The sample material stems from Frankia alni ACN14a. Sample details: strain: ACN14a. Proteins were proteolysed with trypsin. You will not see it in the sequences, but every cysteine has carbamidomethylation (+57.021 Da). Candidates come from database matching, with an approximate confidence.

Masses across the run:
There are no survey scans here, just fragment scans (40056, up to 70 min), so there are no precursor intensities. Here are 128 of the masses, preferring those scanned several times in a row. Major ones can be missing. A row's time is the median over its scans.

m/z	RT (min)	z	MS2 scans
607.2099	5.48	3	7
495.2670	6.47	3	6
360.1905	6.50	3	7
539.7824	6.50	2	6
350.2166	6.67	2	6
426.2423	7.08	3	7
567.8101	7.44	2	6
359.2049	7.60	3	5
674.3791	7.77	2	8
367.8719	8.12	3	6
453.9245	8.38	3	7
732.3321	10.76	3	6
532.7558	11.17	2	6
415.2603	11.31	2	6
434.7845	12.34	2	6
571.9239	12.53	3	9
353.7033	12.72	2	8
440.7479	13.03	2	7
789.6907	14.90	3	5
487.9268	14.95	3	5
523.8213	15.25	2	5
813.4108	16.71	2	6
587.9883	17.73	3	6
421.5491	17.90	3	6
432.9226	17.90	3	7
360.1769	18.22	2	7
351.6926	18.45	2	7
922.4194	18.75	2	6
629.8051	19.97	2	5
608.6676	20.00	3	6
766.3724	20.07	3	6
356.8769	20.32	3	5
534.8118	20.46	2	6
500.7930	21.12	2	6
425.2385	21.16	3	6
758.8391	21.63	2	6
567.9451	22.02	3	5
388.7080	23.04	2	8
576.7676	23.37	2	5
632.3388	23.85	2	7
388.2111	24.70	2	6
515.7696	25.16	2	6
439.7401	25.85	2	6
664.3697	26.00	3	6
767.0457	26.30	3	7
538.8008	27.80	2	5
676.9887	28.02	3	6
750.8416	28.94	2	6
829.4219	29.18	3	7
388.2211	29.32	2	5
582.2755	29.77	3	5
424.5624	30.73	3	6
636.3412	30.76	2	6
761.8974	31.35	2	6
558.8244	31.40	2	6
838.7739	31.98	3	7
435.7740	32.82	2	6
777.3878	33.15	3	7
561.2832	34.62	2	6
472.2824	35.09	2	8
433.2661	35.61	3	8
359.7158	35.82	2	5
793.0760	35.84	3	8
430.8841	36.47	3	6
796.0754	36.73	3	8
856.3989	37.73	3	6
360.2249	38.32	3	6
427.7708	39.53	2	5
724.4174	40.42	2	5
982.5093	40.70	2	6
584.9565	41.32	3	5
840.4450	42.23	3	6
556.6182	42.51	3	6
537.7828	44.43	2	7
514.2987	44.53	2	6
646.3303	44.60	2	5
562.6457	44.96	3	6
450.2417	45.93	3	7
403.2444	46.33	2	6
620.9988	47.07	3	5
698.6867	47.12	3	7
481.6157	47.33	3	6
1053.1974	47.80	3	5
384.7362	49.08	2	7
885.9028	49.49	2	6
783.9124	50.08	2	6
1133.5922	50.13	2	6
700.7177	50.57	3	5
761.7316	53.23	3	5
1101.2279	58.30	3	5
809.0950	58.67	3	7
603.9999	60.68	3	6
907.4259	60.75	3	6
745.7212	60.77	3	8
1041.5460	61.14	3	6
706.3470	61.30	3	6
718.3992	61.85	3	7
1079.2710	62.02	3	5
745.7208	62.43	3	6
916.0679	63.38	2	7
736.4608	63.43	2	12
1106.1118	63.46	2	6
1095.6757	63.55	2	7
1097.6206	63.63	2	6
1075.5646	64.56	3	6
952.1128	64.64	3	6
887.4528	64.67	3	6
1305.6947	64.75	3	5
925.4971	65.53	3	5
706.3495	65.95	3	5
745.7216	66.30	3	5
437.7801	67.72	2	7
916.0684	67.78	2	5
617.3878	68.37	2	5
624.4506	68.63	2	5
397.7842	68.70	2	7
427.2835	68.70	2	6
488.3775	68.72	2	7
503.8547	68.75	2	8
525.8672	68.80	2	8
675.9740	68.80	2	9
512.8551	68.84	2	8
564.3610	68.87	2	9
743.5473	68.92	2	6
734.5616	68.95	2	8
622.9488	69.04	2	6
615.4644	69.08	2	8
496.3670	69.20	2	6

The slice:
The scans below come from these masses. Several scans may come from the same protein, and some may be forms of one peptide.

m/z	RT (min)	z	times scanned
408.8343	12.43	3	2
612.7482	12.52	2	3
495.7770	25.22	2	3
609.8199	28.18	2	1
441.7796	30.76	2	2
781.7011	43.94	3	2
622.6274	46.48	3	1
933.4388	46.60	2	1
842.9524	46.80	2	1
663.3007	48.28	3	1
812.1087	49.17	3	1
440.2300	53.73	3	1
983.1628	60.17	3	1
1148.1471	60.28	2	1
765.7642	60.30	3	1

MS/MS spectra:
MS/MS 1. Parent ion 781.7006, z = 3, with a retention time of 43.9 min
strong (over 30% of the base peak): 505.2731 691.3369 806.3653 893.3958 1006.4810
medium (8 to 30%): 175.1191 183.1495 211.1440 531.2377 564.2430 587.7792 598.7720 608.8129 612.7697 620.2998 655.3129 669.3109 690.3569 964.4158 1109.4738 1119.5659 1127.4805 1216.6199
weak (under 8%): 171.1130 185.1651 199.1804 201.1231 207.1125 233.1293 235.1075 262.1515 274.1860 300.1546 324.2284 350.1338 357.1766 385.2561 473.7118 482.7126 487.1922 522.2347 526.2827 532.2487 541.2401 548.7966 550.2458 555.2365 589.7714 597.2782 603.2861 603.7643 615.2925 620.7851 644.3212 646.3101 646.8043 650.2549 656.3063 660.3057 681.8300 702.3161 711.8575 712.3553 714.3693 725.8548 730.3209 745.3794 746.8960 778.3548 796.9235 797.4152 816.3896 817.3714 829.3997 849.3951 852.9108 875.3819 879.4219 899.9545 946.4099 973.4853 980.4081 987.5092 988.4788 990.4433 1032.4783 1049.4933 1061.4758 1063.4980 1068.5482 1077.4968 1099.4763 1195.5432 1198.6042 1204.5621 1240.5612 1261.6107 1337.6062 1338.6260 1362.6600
Match: FSDKHSFDYPLLSDADGSVSR (confident)
Ions assigned:
y1	175.1191
int PL-CO	183.1495
int LS	201.1231
a2	207.1125
int PL	211.1440
b2	235.1075
y2	262.1515
int PLL	324.2284
b3	350.1338
b8-H2O^2	473.7118
b8^2	482.7126
int HSFD	487.1922
y5	505.2731
b9-H2O^2	555.2365
b9^2	564.2430
b5-H2O	597.2782
b10-H2O^2	603.7643
y12^2	608.8129
b10^2	612.7697
b5	615.2925
y6	620.2998
b11-H2O^2	660.3057
b11^2	669.3109
y13-NH3^2	681.8300
y7	691.3369
b6	702.3161
b12^2	725.8548
y8	806.3653
b7	849.3951
y9-H2O	875.3819
y9	893.3958
b8-H2O	946.4099
b8	964.4158
y10-H2O	988.4788
y10	1006.4810
b19-H2O^2	1032.4783
b9-H2O	1109.4738
y11	1119.5659
b9	1127.4805
y12-H2O	1198.6042
y12	1216.6199
b11	1337.6062
y13-NH3	1362.6600

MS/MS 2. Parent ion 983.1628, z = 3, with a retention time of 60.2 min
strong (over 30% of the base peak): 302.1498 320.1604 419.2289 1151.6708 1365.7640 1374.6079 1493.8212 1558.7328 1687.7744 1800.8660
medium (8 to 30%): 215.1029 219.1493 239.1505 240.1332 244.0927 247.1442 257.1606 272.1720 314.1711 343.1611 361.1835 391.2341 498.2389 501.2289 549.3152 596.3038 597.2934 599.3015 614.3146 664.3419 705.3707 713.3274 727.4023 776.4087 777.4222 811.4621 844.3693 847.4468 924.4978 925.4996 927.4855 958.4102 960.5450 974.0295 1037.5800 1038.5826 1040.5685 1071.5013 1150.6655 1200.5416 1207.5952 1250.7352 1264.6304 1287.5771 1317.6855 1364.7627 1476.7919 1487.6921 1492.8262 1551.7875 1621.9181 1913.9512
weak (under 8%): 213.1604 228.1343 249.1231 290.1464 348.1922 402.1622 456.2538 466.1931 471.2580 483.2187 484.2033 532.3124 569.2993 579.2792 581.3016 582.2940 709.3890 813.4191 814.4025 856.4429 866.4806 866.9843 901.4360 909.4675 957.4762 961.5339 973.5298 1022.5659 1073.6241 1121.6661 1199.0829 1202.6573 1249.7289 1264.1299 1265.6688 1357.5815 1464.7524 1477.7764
Match: ATFVIGTDQVIIEAISSELNMNTHADR picked at isotope +2 (confident)
Ions assigned:
y2	290.1464
b3-H2O	302.1498
int IEA	314.1711
b3	320.1604
int DQV	343.1611
int TFV	348.1922
y3	361.1835
a4	391.2341
int GTDQ	402.1622
b4	419.2289
y4	498.2389
b5	532.3124
y6	713.3274
y7	844.3693
y17^2	957.4762
y8	958.4102
y9	1071.5013
y22-NH3^2	1199.0829
y10	1200.5416
y22^2	1207.5952
y23^2	1264.1299
y23^2 13C	1264.6304
y11	1287.5771
y12-NH3	1357.5815
y12	1374.6079
y13	1487.6921
y14	1558.7328
y15	1687.7744
y16	1800.8660
y17	1913.9512

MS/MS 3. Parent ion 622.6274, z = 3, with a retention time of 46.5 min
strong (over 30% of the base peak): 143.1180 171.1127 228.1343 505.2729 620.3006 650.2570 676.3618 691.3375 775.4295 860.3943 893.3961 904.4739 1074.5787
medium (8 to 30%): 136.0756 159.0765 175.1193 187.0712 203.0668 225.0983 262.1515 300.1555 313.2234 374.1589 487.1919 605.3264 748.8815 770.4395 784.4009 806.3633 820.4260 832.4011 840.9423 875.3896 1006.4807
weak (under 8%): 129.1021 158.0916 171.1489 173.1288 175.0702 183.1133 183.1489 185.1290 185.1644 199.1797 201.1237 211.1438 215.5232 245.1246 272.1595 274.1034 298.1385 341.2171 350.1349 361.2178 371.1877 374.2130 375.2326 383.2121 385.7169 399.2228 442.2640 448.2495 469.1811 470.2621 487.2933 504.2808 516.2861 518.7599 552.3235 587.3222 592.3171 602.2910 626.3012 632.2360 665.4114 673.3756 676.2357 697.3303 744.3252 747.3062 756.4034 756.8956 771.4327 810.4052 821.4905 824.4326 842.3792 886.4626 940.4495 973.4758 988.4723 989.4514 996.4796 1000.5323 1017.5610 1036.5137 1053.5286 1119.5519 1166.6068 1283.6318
Compared with scan 1, this peptide measures about 477.22 Da lighter. Recurring here: scan 1's y1, y2, y5, y6, y7, y8, y9 and y10. Shifted by that mass, divided by the ion's charge: scan 1's b6 to 225.0983 (b2 here), b8 to 487.1919 (b4 here), b9 to 650.2570 (b5 here), b10^2 to 374.1589 (b6^2 here), b11 to 860.3943 (b7 here).
Match: HSFDYPLLSDADGSVSR (confident)
Ions assigned:
immonium Y	136.0756
y1-NH3	158.0916
int DA-CO	159.0765
int LS-CO	173.1288
int SD-CO	175.0702
y1	175.1193
int LS-H2O	183.1133
int PL-CO	183.1489
int DA	187.0712
int LS	201.1237
int SD	203.0668
int PL	211.1438
b2	225.0983
y2-NH3	245.1246
y2	262.1515
int SDA	274.1034
int SFD	350.1349
y3	361.2178
b6^2	374.1589
y4	448.2495
b4-H2O	469.1811
b4	487.1919
int YPLL	487.2933
y5	505.2729
y6-H2O	602.2910
y6	620.3006
b5	650.2570
y7	691.3375
b14-H2O^2	744.3252
b6	747.3062
y8	806.3633
a7	832.4011
b7-H2O	842.3792
b7	860.3943
y9-H2O	875.3896
y9	893.3961
b8	973.4758
y10-H2O	988.4723
y10-NH3	989.4514
y10	1006.4807
Another precursor seems to contribute: LLGAPGRDTDGILAAAAAGR (3+), giving y4 374.2130, y6 516.2861, y7 587.3222, b7 665.4114, b11 1053.5286

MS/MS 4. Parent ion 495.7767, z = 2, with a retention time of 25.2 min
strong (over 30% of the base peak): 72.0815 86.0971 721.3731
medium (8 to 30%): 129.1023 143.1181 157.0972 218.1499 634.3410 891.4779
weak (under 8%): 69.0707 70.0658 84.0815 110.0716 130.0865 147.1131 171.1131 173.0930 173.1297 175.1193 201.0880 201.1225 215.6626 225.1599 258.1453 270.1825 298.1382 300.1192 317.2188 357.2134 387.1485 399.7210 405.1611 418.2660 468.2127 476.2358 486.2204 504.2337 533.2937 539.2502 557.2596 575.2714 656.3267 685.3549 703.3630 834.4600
Match: VGISTDTVAK (confident)
Ions assigned:
immonium V	72.0815
immonium K-NH3	84.0815
immonium L/I	86.0971
a2	129.1023
y1-NH3	130.0865
int GI-CO	143.1181
y1	147.1131
b2	157.0972
int GI	171.1131
y2-NH3	201.1225
y2	218.1499
y5-H2O^2	258.1453
b3	270.1825
y3	317.2188
b4	357.2134
int STDT	405.1611
y4	418.2660
y5	533.2937
y6	634.3410
b7-H2O	656.3267
y7-H2O	703.3630
y7	721.3731
y8	834.4600
y9	891.4779

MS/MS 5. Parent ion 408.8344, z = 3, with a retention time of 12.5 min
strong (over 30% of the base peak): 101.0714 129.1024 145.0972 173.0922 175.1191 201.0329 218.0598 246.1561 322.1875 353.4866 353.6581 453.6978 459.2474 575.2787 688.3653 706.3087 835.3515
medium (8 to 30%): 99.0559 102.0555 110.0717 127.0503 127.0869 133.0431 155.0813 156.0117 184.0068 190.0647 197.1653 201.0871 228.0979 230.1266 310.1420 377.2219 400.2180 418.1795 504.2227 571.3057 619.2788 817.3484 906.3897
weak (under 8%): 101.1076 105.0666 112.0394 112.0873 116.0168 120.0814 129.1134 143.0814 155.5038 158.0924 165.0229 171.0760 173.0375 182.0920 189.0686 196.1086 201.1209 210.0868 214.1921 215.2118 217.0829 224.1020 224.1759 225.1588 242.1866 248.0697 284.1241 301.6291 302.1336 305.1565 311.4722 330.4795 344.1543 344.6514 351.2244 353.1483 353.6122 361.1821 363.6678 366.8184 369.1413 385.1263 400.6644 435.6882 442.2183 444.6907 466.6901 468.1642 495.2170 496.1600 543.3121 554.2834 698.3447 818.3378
Match: GCTAESCHFR (confident)
Ions assigned:
immonium E	102.0555
immonium H	110.0717
immonium R-NH3	112.0873
immonium F	120.0814
immonium R	129.1134
immonium C(cam)	133.0431
y1-NH3	158.0924
y1	175.1191
a2	190.0647
b2	218.0598
y3^2	230.1266
int TAE-H2O	284.1241
y4-NH3^2	301.6291
int TAE	302.1336
y4^2	310.1420
y2	322.1875
y5-H2O^2	344.6514
y5^2	353.6581
int SCH	385.1263
y6^2	418.1795
y3-NH3	442.2183
y7-H2O^2	444.6907
y7^2	453.6978
y3	459.2474
y8-H2O^2	495.2170
y8^2	504.2227
y4	619.2788
y5	706.3087
y6-H2O	817.3484
y6	835.3515
y7	906.3897

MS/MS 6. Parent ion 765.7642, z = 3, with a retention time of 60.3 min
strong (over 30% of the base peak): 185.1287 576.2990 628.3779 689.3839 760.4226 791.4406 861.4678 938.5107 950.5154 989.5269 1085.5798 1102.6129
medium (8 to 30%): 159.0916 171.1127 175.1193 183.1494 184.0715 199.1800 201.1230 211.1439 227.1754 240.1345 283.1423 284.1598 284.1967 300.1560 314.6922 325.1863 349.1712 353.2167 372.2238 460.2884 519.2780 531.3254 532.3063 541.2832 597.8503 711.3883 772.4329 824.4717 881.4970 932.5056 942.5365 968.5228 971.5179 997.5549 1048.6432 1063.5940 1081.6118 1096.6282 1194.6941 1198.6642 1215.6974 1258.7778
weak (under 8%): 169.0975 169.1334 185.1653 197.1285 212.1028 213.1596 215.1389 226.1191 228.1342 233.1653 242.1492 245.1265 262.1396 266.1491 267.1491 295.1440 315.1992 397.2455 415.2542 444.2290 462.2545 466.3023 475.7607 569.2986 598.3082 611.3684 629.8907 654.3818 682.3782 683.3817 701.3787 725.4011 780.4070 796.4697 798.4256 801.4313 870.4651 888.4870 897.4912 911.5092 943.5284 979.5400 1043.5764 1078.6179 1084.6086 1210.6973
Match: LSTLLTDGPVVLFFYPAALTR picked at isotope +1 (confident)
Ions assigned:
y1	175.1193
b2	201.1230
int PAA	240.1345
b3-H2O	284.1598
y6^2	314.6922
int GPVV	353.2167
y3-NH3	372.2238
b4-H2O	397.2455
b4	415.2542
y4	460.2884
y5	531.3254
y6	628.3779
y7	791.4406
b8	801.4313
y8	938.5107
b10-H2O	979.5400
b10	997.5549
b11-H2O	1078.6179
y9	1085.5798
b11	1096.6282
y10	1198.6642

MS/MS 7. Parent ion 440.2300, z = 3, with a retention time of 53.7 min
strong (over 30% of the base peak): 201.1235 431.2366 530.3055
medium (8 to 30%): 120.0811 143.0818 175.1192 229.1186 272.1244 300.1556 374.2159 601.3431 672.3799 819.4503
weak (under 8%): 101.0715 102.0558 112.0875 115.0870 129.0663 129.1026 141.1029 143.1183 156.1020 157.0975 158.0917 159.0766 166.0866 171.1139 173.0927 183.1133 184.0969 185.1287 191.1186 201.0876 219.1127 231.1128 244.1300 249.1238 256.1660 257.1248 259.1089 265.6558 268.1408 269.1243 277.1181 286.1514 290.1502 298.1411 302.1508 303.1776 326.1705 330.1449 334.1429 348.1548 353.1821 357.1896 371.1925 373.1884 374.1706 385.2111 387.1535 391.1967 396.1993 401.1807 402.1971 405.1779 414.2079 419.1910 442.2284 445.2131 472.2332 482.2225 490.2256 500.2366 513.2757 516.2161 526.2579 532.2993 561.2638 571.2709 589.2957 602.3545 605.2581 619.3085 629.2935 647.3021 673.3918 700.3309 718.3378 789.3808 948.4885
Match: DLAAEFAAVGAQR (confident)
Ions assigned:
immonium Q	101.0715
immonium E	102.0558
immonium R-NH3	112.0875
int AA-CO	115.0870
immonium F	120.0811
int GA	129.0663
int VG-CO	129.1026
int AA	143.0818
int AV-CO	143.1183
int VG	157.0975
y1-NH3	158.0917
int AV	171.1139
int AE-CO	173.0927
y1	175.1192
int LA	185.1287
int FA-CO	191.1186
int AE	201.0876
a2	201.1235
int FA	219.1127
b2	229.1186
int EF-CO	249.1238
int LAA	256.1660
int GAQ	257.1248
int EF-H2O	259.1089
y5^2	265.6558
int AAE	272.1244
int EF	277.1181
y2-NH3	286.1514
int FAA	290.1502
b3	300.1556
y2	303.1776
int AEF-H2O	330.1449
int AEF	348.1548
b4-H2O	353.1821
y3-NH3	357.1896
b4	371.1925
y3	374.2159
int LAAE	385.2111
y4-NH3	414.2079
int AAEF	419.1910
y4	431.2366
b5-H2O	482.2225
b5	500.2366
y5-NH3	513.2757
y5	530.3055
y6	601.3431
a6	619.3085
b6-H2O	629.2935
b6	647.3021
y7	672.3799
b7-H2O	700.3309
b7	718.3378
b8	789.3808
y8	819.4503
y9	948.4885

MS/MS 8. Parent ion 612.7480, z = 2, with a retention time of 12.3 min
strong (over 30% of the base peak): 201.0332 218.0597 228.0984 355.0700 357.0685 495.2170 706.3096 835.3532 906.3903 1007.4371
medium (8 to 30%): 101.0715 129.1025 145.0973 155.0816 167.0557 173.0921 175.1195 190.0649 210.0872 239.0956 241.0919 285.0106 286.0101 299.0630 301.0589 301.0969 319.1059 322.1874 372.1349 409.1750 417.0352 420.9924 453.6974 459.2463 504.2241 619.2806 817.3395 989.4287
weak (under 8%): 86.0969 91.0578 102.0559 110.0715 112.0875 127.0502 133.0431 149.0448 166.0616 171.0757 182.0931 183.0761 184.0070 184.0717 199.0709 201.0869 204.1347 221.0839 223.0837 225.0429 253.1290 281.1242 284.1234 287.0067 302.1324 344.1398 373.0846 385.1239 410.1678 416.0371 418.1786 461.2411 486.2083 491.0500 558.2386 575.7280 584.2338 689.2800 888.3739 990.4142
The same neutral mass as scan 5, in a different charge state and at about the same time. Shared peaks include that scan's y3, y4, y5, y6, y6^2, y7, y7^2 and y8^2.
Match: GCTAESCHFR (confident)
Ions assigned:
immonium E	102.0559
immonium H	110.0715
immonium R-NH3	112.0875
immonium C(cam)	133.0431
int TA-CO	145.0973
int TA-H2O	155.0816
int TA	173.0921
y1	175.1195
int AE-H2O	183.0761
a2	190.0649
int AE	201.0869
b2	218.0597
int TAE-H2O	284.1234
b3-H2O	301.0969
int TAE	302.1324
b3	319.1059
y2	322.1874
b4-H2O	372.1349
y6-H2O^2	409.1750
y6^2	418.1786
y7^2	453.6974
y3	459.2463
y8-H2O^2	495.2170
y8^2	504.2241
y9-NH3^2	575.7280
y9^2	584.2338
y4	619.2806
y5-NH3	689.2800
y5	706.3096
y6-H2O	817.3395
y6	835.3532
y7-H2O	888.3739
y7	906.3903
y8-H2O	989.4287
y8-NH3	990.4142
y8	1007.4371

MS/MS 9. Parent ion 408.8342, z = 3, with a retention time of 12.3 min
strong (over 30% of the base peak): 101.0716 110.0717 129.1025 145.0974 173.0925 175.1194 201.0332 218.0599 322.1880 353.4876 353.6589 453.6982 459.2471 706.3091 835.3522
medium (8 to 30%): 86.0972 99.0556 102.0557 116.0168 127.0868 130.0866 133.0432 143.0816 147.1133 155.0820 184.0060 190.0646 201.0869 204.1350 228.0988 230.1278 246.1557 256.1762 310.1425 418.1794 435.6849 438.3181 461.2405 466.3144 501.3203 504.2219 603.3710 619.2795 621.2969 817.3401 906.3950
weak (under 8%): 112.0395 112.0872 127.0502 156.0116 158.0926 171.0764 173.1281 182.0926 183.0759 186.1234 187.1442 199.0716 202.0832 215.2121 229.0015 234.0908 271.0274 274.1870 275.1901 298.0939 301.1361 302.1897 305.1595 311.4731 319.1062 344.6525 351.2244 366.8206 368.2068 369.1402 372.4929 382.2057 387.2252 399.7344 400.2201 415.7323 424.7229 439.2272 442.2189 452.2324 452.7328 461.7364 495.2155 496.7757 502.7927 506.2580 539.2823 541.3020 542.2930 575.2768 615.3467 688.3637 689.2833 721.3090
Same precursor as scan 5 and at about the same time. The peaks in common include that scan's y4^2, y5, y5^2, y6, y6^2, y7, y7^2 and y8^2.
Match: GCTAESCHFR (confident)
Ions assigned:
immonium E	102.0557
immonium H	110.0717
immonium R-NH3	112.0872
immonium C(cam)	133.0432
int TA-CO	145.0974
int TA-H2O	155.0820
y1-NH3	158.0926
int TA	173.0925
y1	175.1194
int AE-H2O	183.0759
a2	190.0646
int AE	201.0869
b2	218.0599
y3^2	230.1278
y2-NH3	305.1595
y4^2	310.1425
b3	319.1062
y2	322.1880
y5-H2O^2	344.6525
y5^2	353.6589
y6^2	418.1794
y3-NH3	442.2189
y7^2	453.6982
y3	459.2471
y8-H2O^2	495.2155
y8^2	504.2219
y4	619.2795
y5-NH3	689.2833
y5	706.3091
y6-H2O	817.3401
y6	835.3522
y7	906.3950

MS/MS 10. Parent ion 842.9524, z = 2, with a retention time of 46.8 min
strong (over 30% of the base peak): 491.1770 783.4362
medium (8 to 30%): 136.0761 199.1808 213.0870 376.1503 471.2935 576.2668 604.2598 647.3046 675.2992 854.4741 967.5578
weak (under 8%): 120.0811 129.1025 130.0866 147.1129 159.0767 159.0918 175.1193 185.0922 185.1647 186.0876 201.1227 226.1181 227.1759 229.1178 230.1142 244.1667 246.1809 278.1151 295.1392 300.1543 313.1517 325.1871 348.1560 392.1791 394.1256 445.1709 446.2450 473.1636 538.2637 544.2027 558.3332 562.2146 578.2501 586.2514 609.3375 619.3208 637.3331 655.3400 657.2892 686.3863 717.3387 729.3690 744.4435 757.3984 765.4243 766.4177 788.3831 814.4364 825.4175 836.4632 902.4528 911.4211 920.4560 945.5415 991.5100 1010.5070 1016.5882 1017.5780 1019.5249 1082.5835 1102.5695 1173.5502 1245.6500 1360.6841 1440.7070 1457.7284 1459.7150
Match: LIPDYDLAPGASPQVK picked at isotope +1 (confident)
Ions assigned:
y1-H2O	129.1025
y1-NH3	130.0866
immonium Y	136.0761
y1	147.1129
int AS	159.0767
int SP	185.0922
a2	199.1808
int DL-CO	201.1227
int PD	213.0870
int PQ	226.1181
b2	227.1759
int DL	229.1178
y2	246.1809
int SPQ-H2O	295.1392
int DLA	300.1543
int SPQ	313.1517
int PQV	325.1871
int PDY	376.1503
int YDL	392.1791
int DYD	394.1256
y4	471.2935
int PDYD	491.1770
int PGASPQ	538.2637
int PDYDL	604.2598
int PDYDLA	675.2992
y7	686.3863
y14^2	729.3690
y8-H2O	765.4243
y8-NH3	766.4177
y8	783.4362
y9-H2O	836.4632
y9	854.4741
y10	967.5578
y11	1082.5835
y12	1245.6500
y13	1360.6841
y14-NH3	1440.7070
y14	1457.7284

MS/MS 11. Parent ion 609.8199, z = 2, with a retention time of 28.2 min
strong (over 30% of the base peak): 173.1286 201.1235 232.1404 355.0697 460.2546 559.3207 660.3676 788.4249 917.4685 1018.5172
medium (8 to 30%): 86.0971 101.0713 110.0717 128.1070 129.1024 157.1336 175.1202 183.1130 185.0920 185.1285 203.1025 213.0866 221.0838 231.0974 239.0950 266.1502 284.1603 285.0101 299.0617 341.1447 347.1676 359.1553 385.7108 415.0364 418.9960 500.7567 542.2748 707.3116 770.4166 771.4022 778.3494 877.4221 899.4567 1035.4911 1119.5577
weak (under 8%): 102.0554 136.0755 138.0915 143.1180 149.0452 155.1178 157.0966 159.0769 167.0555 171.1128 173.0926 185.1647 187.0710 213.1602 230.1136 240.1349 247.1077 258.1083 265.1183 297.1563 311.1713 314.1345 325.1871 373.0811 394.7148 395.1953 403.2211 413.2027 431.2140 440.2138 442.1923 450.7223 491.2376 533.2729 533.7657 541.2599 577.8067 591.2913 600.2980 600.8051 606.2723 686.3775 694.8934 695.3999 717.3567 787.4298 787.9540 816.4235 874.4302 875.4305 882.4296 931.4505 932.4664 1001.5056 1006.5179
Match: VTTEQTVLDGR (confident)
Ions assigned:
immonium L/I	86.0971
immonium Q	101.0713
immonium E	102.0554
a2	173.1286
y1	175.1202
b2-H2O	183.1130
int TT-H2O	185.0920
int VL-CO	185.1647
b2	201.1235
int TT	203.1025
int TE-H2O	213.0866
int VL	213.1602
int QT	230.1136
int TE	231.0974
y2	232.1404
int EQ	258.1083
b3-H2O	284.1603
int TEQ-H2O	341.1447
y3	347.1676
int TEQ	359.1553
y7-H2O^2	385.7108
y7^2	394.7148
a4	403.2211
b4-H2O	413.2027
b4	431.2140
y8-NH3^2	450.7223
y4	460.2546
y9-H2O^2	500.7567
b5-H2O	541.2599
y5	559.3207
y6	660.3676
y7-H2O	770.4166
y7-NH3	771.4022
y7	788.4249
y8-H2O	899.4567
y8	917.4685
y9	1018.5172
y10	1119.5577

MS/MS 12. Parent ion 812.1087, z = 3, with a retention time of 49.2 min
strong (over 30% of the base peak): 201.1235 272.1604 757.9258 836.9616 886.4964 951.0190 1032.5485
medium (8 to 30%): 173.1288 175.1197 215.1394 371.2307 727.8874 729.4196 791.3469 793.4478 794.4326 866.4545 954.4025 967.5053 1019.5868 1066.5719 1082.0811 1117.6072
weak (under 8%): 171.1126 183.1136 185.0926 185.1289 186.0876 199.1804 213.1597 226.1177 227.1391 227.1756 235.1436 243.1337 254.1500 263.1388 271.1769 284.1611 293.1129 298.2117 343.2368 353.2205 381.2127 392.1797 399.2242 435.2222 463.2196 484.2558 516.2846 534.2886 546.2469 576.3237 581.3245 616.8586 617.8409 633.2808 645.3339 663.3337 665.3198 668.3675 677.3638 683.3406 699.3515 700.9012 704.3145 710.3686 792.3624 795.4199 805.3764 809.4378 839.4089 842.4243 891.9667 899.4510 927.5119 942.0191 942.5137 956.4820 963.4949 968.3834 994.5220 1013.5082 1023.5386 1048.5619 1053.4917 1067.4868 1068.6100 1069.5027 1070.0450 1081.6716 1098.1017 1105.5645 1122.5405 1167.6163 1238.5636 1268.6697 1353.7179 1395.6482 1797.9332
Match: SLAVYEVSAGGPAGRPYTVATVIR (confident)
Ions assigned:
int AV	171.1126
a2	173.1288
y1	175.1197
b2-H2O	183.1136
int LA	185.1289
int AGG	186.0876
b2	201.1235
int VI	213.1597
int GPA	226.1177
int VY-CO	235.1436
b3-H2O	254.1500
int VY	263.1388
y2-NH3	271.1769
b3	272.1604
int YE	293.1129
a4	343.2368
b4-H2O	353.2205
b4	371.2307
int VYE	392.1797
int YTVA	435.2222
int AVYE	463.2196
b5-H2O	516.2846
b5	534.2886
y11^2	616.8586
b6-H2O	645.3339
b6	663.3337
b15-H2O^2	699.3515
y13^2	700.9012
y14^2	729.4196
y15^2	757.9258
y16^2	793.4478
y17^2	836.9616
y18^2	886.4964
y19-H2O^2	942.0191
y19-NH3^2	942.5137
y19^2	951.0190
y9	1019.5868
y20-H2O^2	1023.5386
y20^2	1032.5485
y21^2	1082.0811
y22^2	1117.6072

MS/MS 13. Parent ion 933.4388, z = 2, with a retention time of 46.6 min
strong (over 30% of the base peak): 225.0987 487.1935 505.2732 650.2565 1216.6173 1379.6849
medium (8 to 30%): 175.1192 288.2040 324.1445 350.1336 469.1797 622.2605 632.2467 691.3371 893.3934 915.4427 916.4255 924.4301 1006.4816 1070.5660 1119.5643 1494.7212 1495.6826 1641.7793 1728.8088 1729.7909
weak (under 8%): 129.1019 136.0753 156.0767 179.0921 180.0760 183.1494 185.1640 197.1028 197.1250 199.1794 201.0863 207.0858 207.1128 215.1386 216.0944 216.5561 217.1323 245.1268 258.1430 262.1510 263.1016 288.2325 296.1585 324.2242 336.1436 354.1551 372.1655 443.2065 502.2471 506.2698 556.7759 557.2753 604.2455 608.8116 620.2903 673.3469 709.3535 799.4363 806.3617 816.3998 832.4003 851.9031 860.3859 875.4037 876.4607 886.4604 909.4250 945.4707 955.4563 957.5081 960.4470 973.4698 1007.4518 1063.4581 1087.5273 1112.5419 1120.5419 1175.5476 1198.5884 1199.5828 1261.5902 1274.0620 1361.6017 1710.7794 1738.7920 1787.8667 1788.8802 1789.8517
Same neutral mass as scan 3, in a different charge state and at about the same time. Shared peaks include scan 3's b8, y1, y2, y5, y7, y8, y9 and y10.
Match: HSFDYPLLSDADGSVSR (confident)
Ions assigned:
immonium Y	136.0753
y1	175.1192
a2	197.1028
b2-H2O	207.0858
b2	225.0987
y2-NH3	245.1268
y2	262.1510
int FD	263.1016
int SFD	350.1336
b3-H2O	354.1551
b3	372.1655
b4-H2O	469.1797
b4	487.1935
y5	505.2732
y12^2	608.8116
a5	622.2605
b5-H2O	632.2467
b5	650.2565
y7	691.3371
y8	806.3617
a7	832.4003
b7	860.3859
y9	893.3934
prec-H2O^2	924.4301
b8	973.4698
y10	1006.4816
y11	1119.5643
b10	1175.5476
y12-NH3	1199.5828
y12	1216.6173
b12	1361.6017
y13	1379.6849
y15	1641.7793
y16	1728.8088

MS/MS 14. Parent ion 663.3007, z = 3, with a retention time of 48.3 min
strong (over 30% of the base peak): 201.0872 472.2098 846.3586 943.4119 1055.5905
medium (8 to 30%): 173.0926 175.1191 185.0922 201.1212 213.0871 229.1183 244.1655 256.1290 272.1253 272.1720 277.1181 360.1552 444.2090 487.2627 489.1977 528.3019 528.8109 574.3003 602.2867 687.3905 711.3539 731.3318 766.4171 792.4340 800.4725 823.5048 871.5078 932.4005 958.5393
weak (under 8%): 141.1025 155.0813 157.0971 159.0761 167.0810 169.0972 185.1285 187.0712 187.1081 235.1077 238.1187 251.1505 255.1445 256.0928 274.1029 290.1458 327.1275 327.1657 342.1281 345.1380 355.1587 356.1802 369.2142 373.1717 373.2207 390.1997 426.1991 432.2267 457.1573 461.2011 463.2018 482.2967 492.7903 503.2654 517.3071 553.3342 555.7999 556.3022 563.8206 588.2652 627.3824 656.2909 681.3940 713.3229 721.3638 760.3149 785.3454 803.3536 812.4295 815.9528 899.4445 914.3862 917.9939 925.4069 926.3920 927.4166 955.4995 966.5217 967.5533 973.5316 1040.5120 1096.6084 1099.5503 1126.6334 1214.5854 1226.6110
Match: VGDTAPDFELPDEDNTPR (confident)
Ions assigned:
b2	157.0971
y1	175.1191
y2-NH3	255.1445
int GDT-H2O	256.0928
b3	272.1253
y2	272.1720
int GDT	274.1029
int PDE	342.1281
int GDTA	345.1380
b4-H2O	355.1587
int PDF	360.1552
b4	373.1717
y3	373.2207
int FEL	390.1997
b5-H2O	426.1991
b5	444.2090
int PDED	457.1573
y8-H2O^2	463.2018
y8^2	472.2098
y4	487.2627
int PDFE	489.1977
y5	602.2867
b7	656.2909
y6-H2O	713.3229
y6	731.3318
b8-H2O	785.3454
b8	803.3536
y7	846.3586
b9-H2O	914.3862
y8-H2O	925.4069
y8-NH3	926.3920
b9	932.4005
y8	943.4119

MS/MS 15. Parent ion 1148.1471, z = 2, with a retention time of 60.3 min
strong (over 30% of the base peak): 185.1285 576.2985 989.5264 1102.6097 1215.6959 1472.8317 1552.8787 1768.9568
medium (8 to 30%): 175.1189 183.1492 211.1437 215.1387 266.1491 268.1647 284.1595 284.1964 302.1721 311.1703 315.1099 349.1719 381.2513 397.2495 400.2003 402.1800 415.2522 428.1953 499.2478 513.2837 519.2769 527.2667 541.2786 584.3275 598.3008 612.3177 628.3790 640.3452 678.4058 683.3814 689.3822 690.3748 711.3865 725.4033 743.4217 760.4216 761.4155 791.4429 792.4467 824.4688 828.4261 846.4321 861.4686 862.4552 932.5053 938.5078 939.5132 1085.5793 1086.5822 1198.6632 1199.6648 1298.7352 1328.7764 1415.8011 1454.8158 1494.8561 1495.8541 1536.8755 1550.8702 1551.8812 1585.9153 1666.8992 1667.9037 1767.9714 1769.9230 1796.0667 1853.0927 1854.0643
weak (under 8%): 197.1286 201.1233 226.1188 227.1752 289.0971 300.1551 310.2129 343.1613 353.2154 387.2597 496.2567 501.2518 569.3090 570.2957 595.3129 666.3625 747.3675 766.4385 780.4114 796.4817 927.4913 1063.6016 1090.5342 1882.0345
Match: LSTLLTDGPVVLFFYPAALTR picked at isotope +1 (probable)
Ions assigned:
y1	175.1189
b2	201.1233
b3-H2O	284.1595
b3	302.1721
a4	387.2597
b4-H2O	397.2495
b4	415.2522
y6	628.3790
y7	791.4429
y7 13C	792.4467
y8	938.5078
y8 13C	939.5132
y9	1085.5793
y9 13C	1086.5822
y10	1198.6632
y10 13C	1199.6648
y14	1550.8702
y14 13C	1551.8812
y14 13C2	1552.8787
b15	1666.8992
b15 13C	1667.9037

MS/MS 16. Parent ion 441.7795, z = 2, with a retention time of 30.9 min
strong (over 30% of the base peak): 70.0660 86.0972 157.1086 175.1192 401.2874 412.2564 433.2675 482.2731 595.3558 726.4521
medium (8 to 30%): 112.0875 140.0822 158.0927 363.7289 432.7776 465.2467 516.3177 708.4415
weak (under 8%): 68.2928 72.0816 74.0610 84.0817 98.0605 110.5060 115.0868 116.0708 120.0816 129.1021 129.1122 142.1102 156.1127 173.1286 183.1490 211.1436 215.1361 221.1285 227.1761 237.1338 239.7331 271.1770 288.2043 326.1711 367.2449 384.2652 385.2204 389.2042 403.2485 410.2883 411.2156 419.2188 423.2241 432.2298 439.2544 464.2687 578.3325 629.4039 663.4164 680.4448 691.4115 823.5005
Match: RPIDLLR (confident)
Ions assigned:
immonium P	70.0660
immonium L/I	86.0972
immonium R-NH3	112.0875
a1	129.1122
y1-H2O	157.1086
y1-NH3	158.0927
y1	175.1192
int PI-CO	183.1490
int PI	211.1436
int LL	227.1761
b2-NH3	237.1338
y2-NH3	271.1770
y2	288.2043
int PID	326.1711
y6^2	363.7289
b3	367.2449
y3-NH3	384.2652
y3	401.2874
prec-H2O^2	432.7776
prec-NH3^2	433.2675
int PIDL	439.2544
b4-H2O	464.2687
b4-NH3	465.2467
b4	482.2731
y4	516.3177
b5-NH3	578.3325
b5	595.3558
y5	629.4039
a6	680.4448
b6-NH3	691.4115
b6	708.4415
y6	726.4521

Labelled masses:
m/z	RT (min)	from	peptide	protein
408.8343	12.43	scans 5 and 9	GCTAESCHFR	bcp
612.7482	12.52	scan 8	GCTAESCHFR	bcp
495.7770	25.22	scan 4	VGISTDTVAK	bcp
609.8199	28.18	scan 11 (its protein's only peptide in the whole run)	VTTEQTVLDGR	Cytochrome P450 (Q0REI7) (rests on one peptide)
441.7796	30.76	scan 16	RPIDLLR	bcp
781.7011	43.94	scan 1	FSDKHSFDYPLLSDADGSVSR	bcp
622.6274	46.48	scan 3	HSFDYPLLSDADGSVSR	bcp
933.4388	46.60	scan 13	HSFDYPLLSDADGSVSR	bcp
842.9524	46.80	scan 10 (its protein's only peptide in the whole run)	LIPDYDLAPGASPQVK picked at isotope +1	Cytochrome P450 (Q0REI7) (rests on one peptide)
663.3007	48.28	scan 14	VGDTAPDFELPDEDNTPR	bcp
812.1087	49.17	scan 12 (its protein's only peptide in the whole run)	SLAVYEVSAGGPAGRPYTVATVIR	Acyl-CoA thioesterase-like N-terminal HotDog domain-containing protein (Q0RK56) (rests on one peptide)
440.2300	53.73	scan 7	DLAAEFAAVGAQR	bcp
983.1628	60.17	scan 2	ATFVIGTDQVIIEAISSELNMNTHADR picked at isotope +2	bcp
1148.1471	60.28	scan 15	LSTLLTDGPVVLFFYPAALTR picked at isotope +1	bcp
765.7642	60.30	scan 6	LSTLLTDGPVVLFFYPAALTR picked at isotope +1	bcp

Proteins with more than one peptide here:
- Scans 1, 2, 3, 4, 5, 6, 7, 8, 9, 13, 14, 15 and 16: 9 peptides of thioredoxin-dependent peroxiredoxin (bcp, Q0RHE5). These scans cover residues 16-33, 35-88, 92-112, 118-124 and 128-154 of its 161 residues.
- Scans 10 and 11: 2 peptides of Cytochrome P450 (FRAAL5490, Q0REI7). These scans cover residues 319-329 and 396-411 of its 440 residues.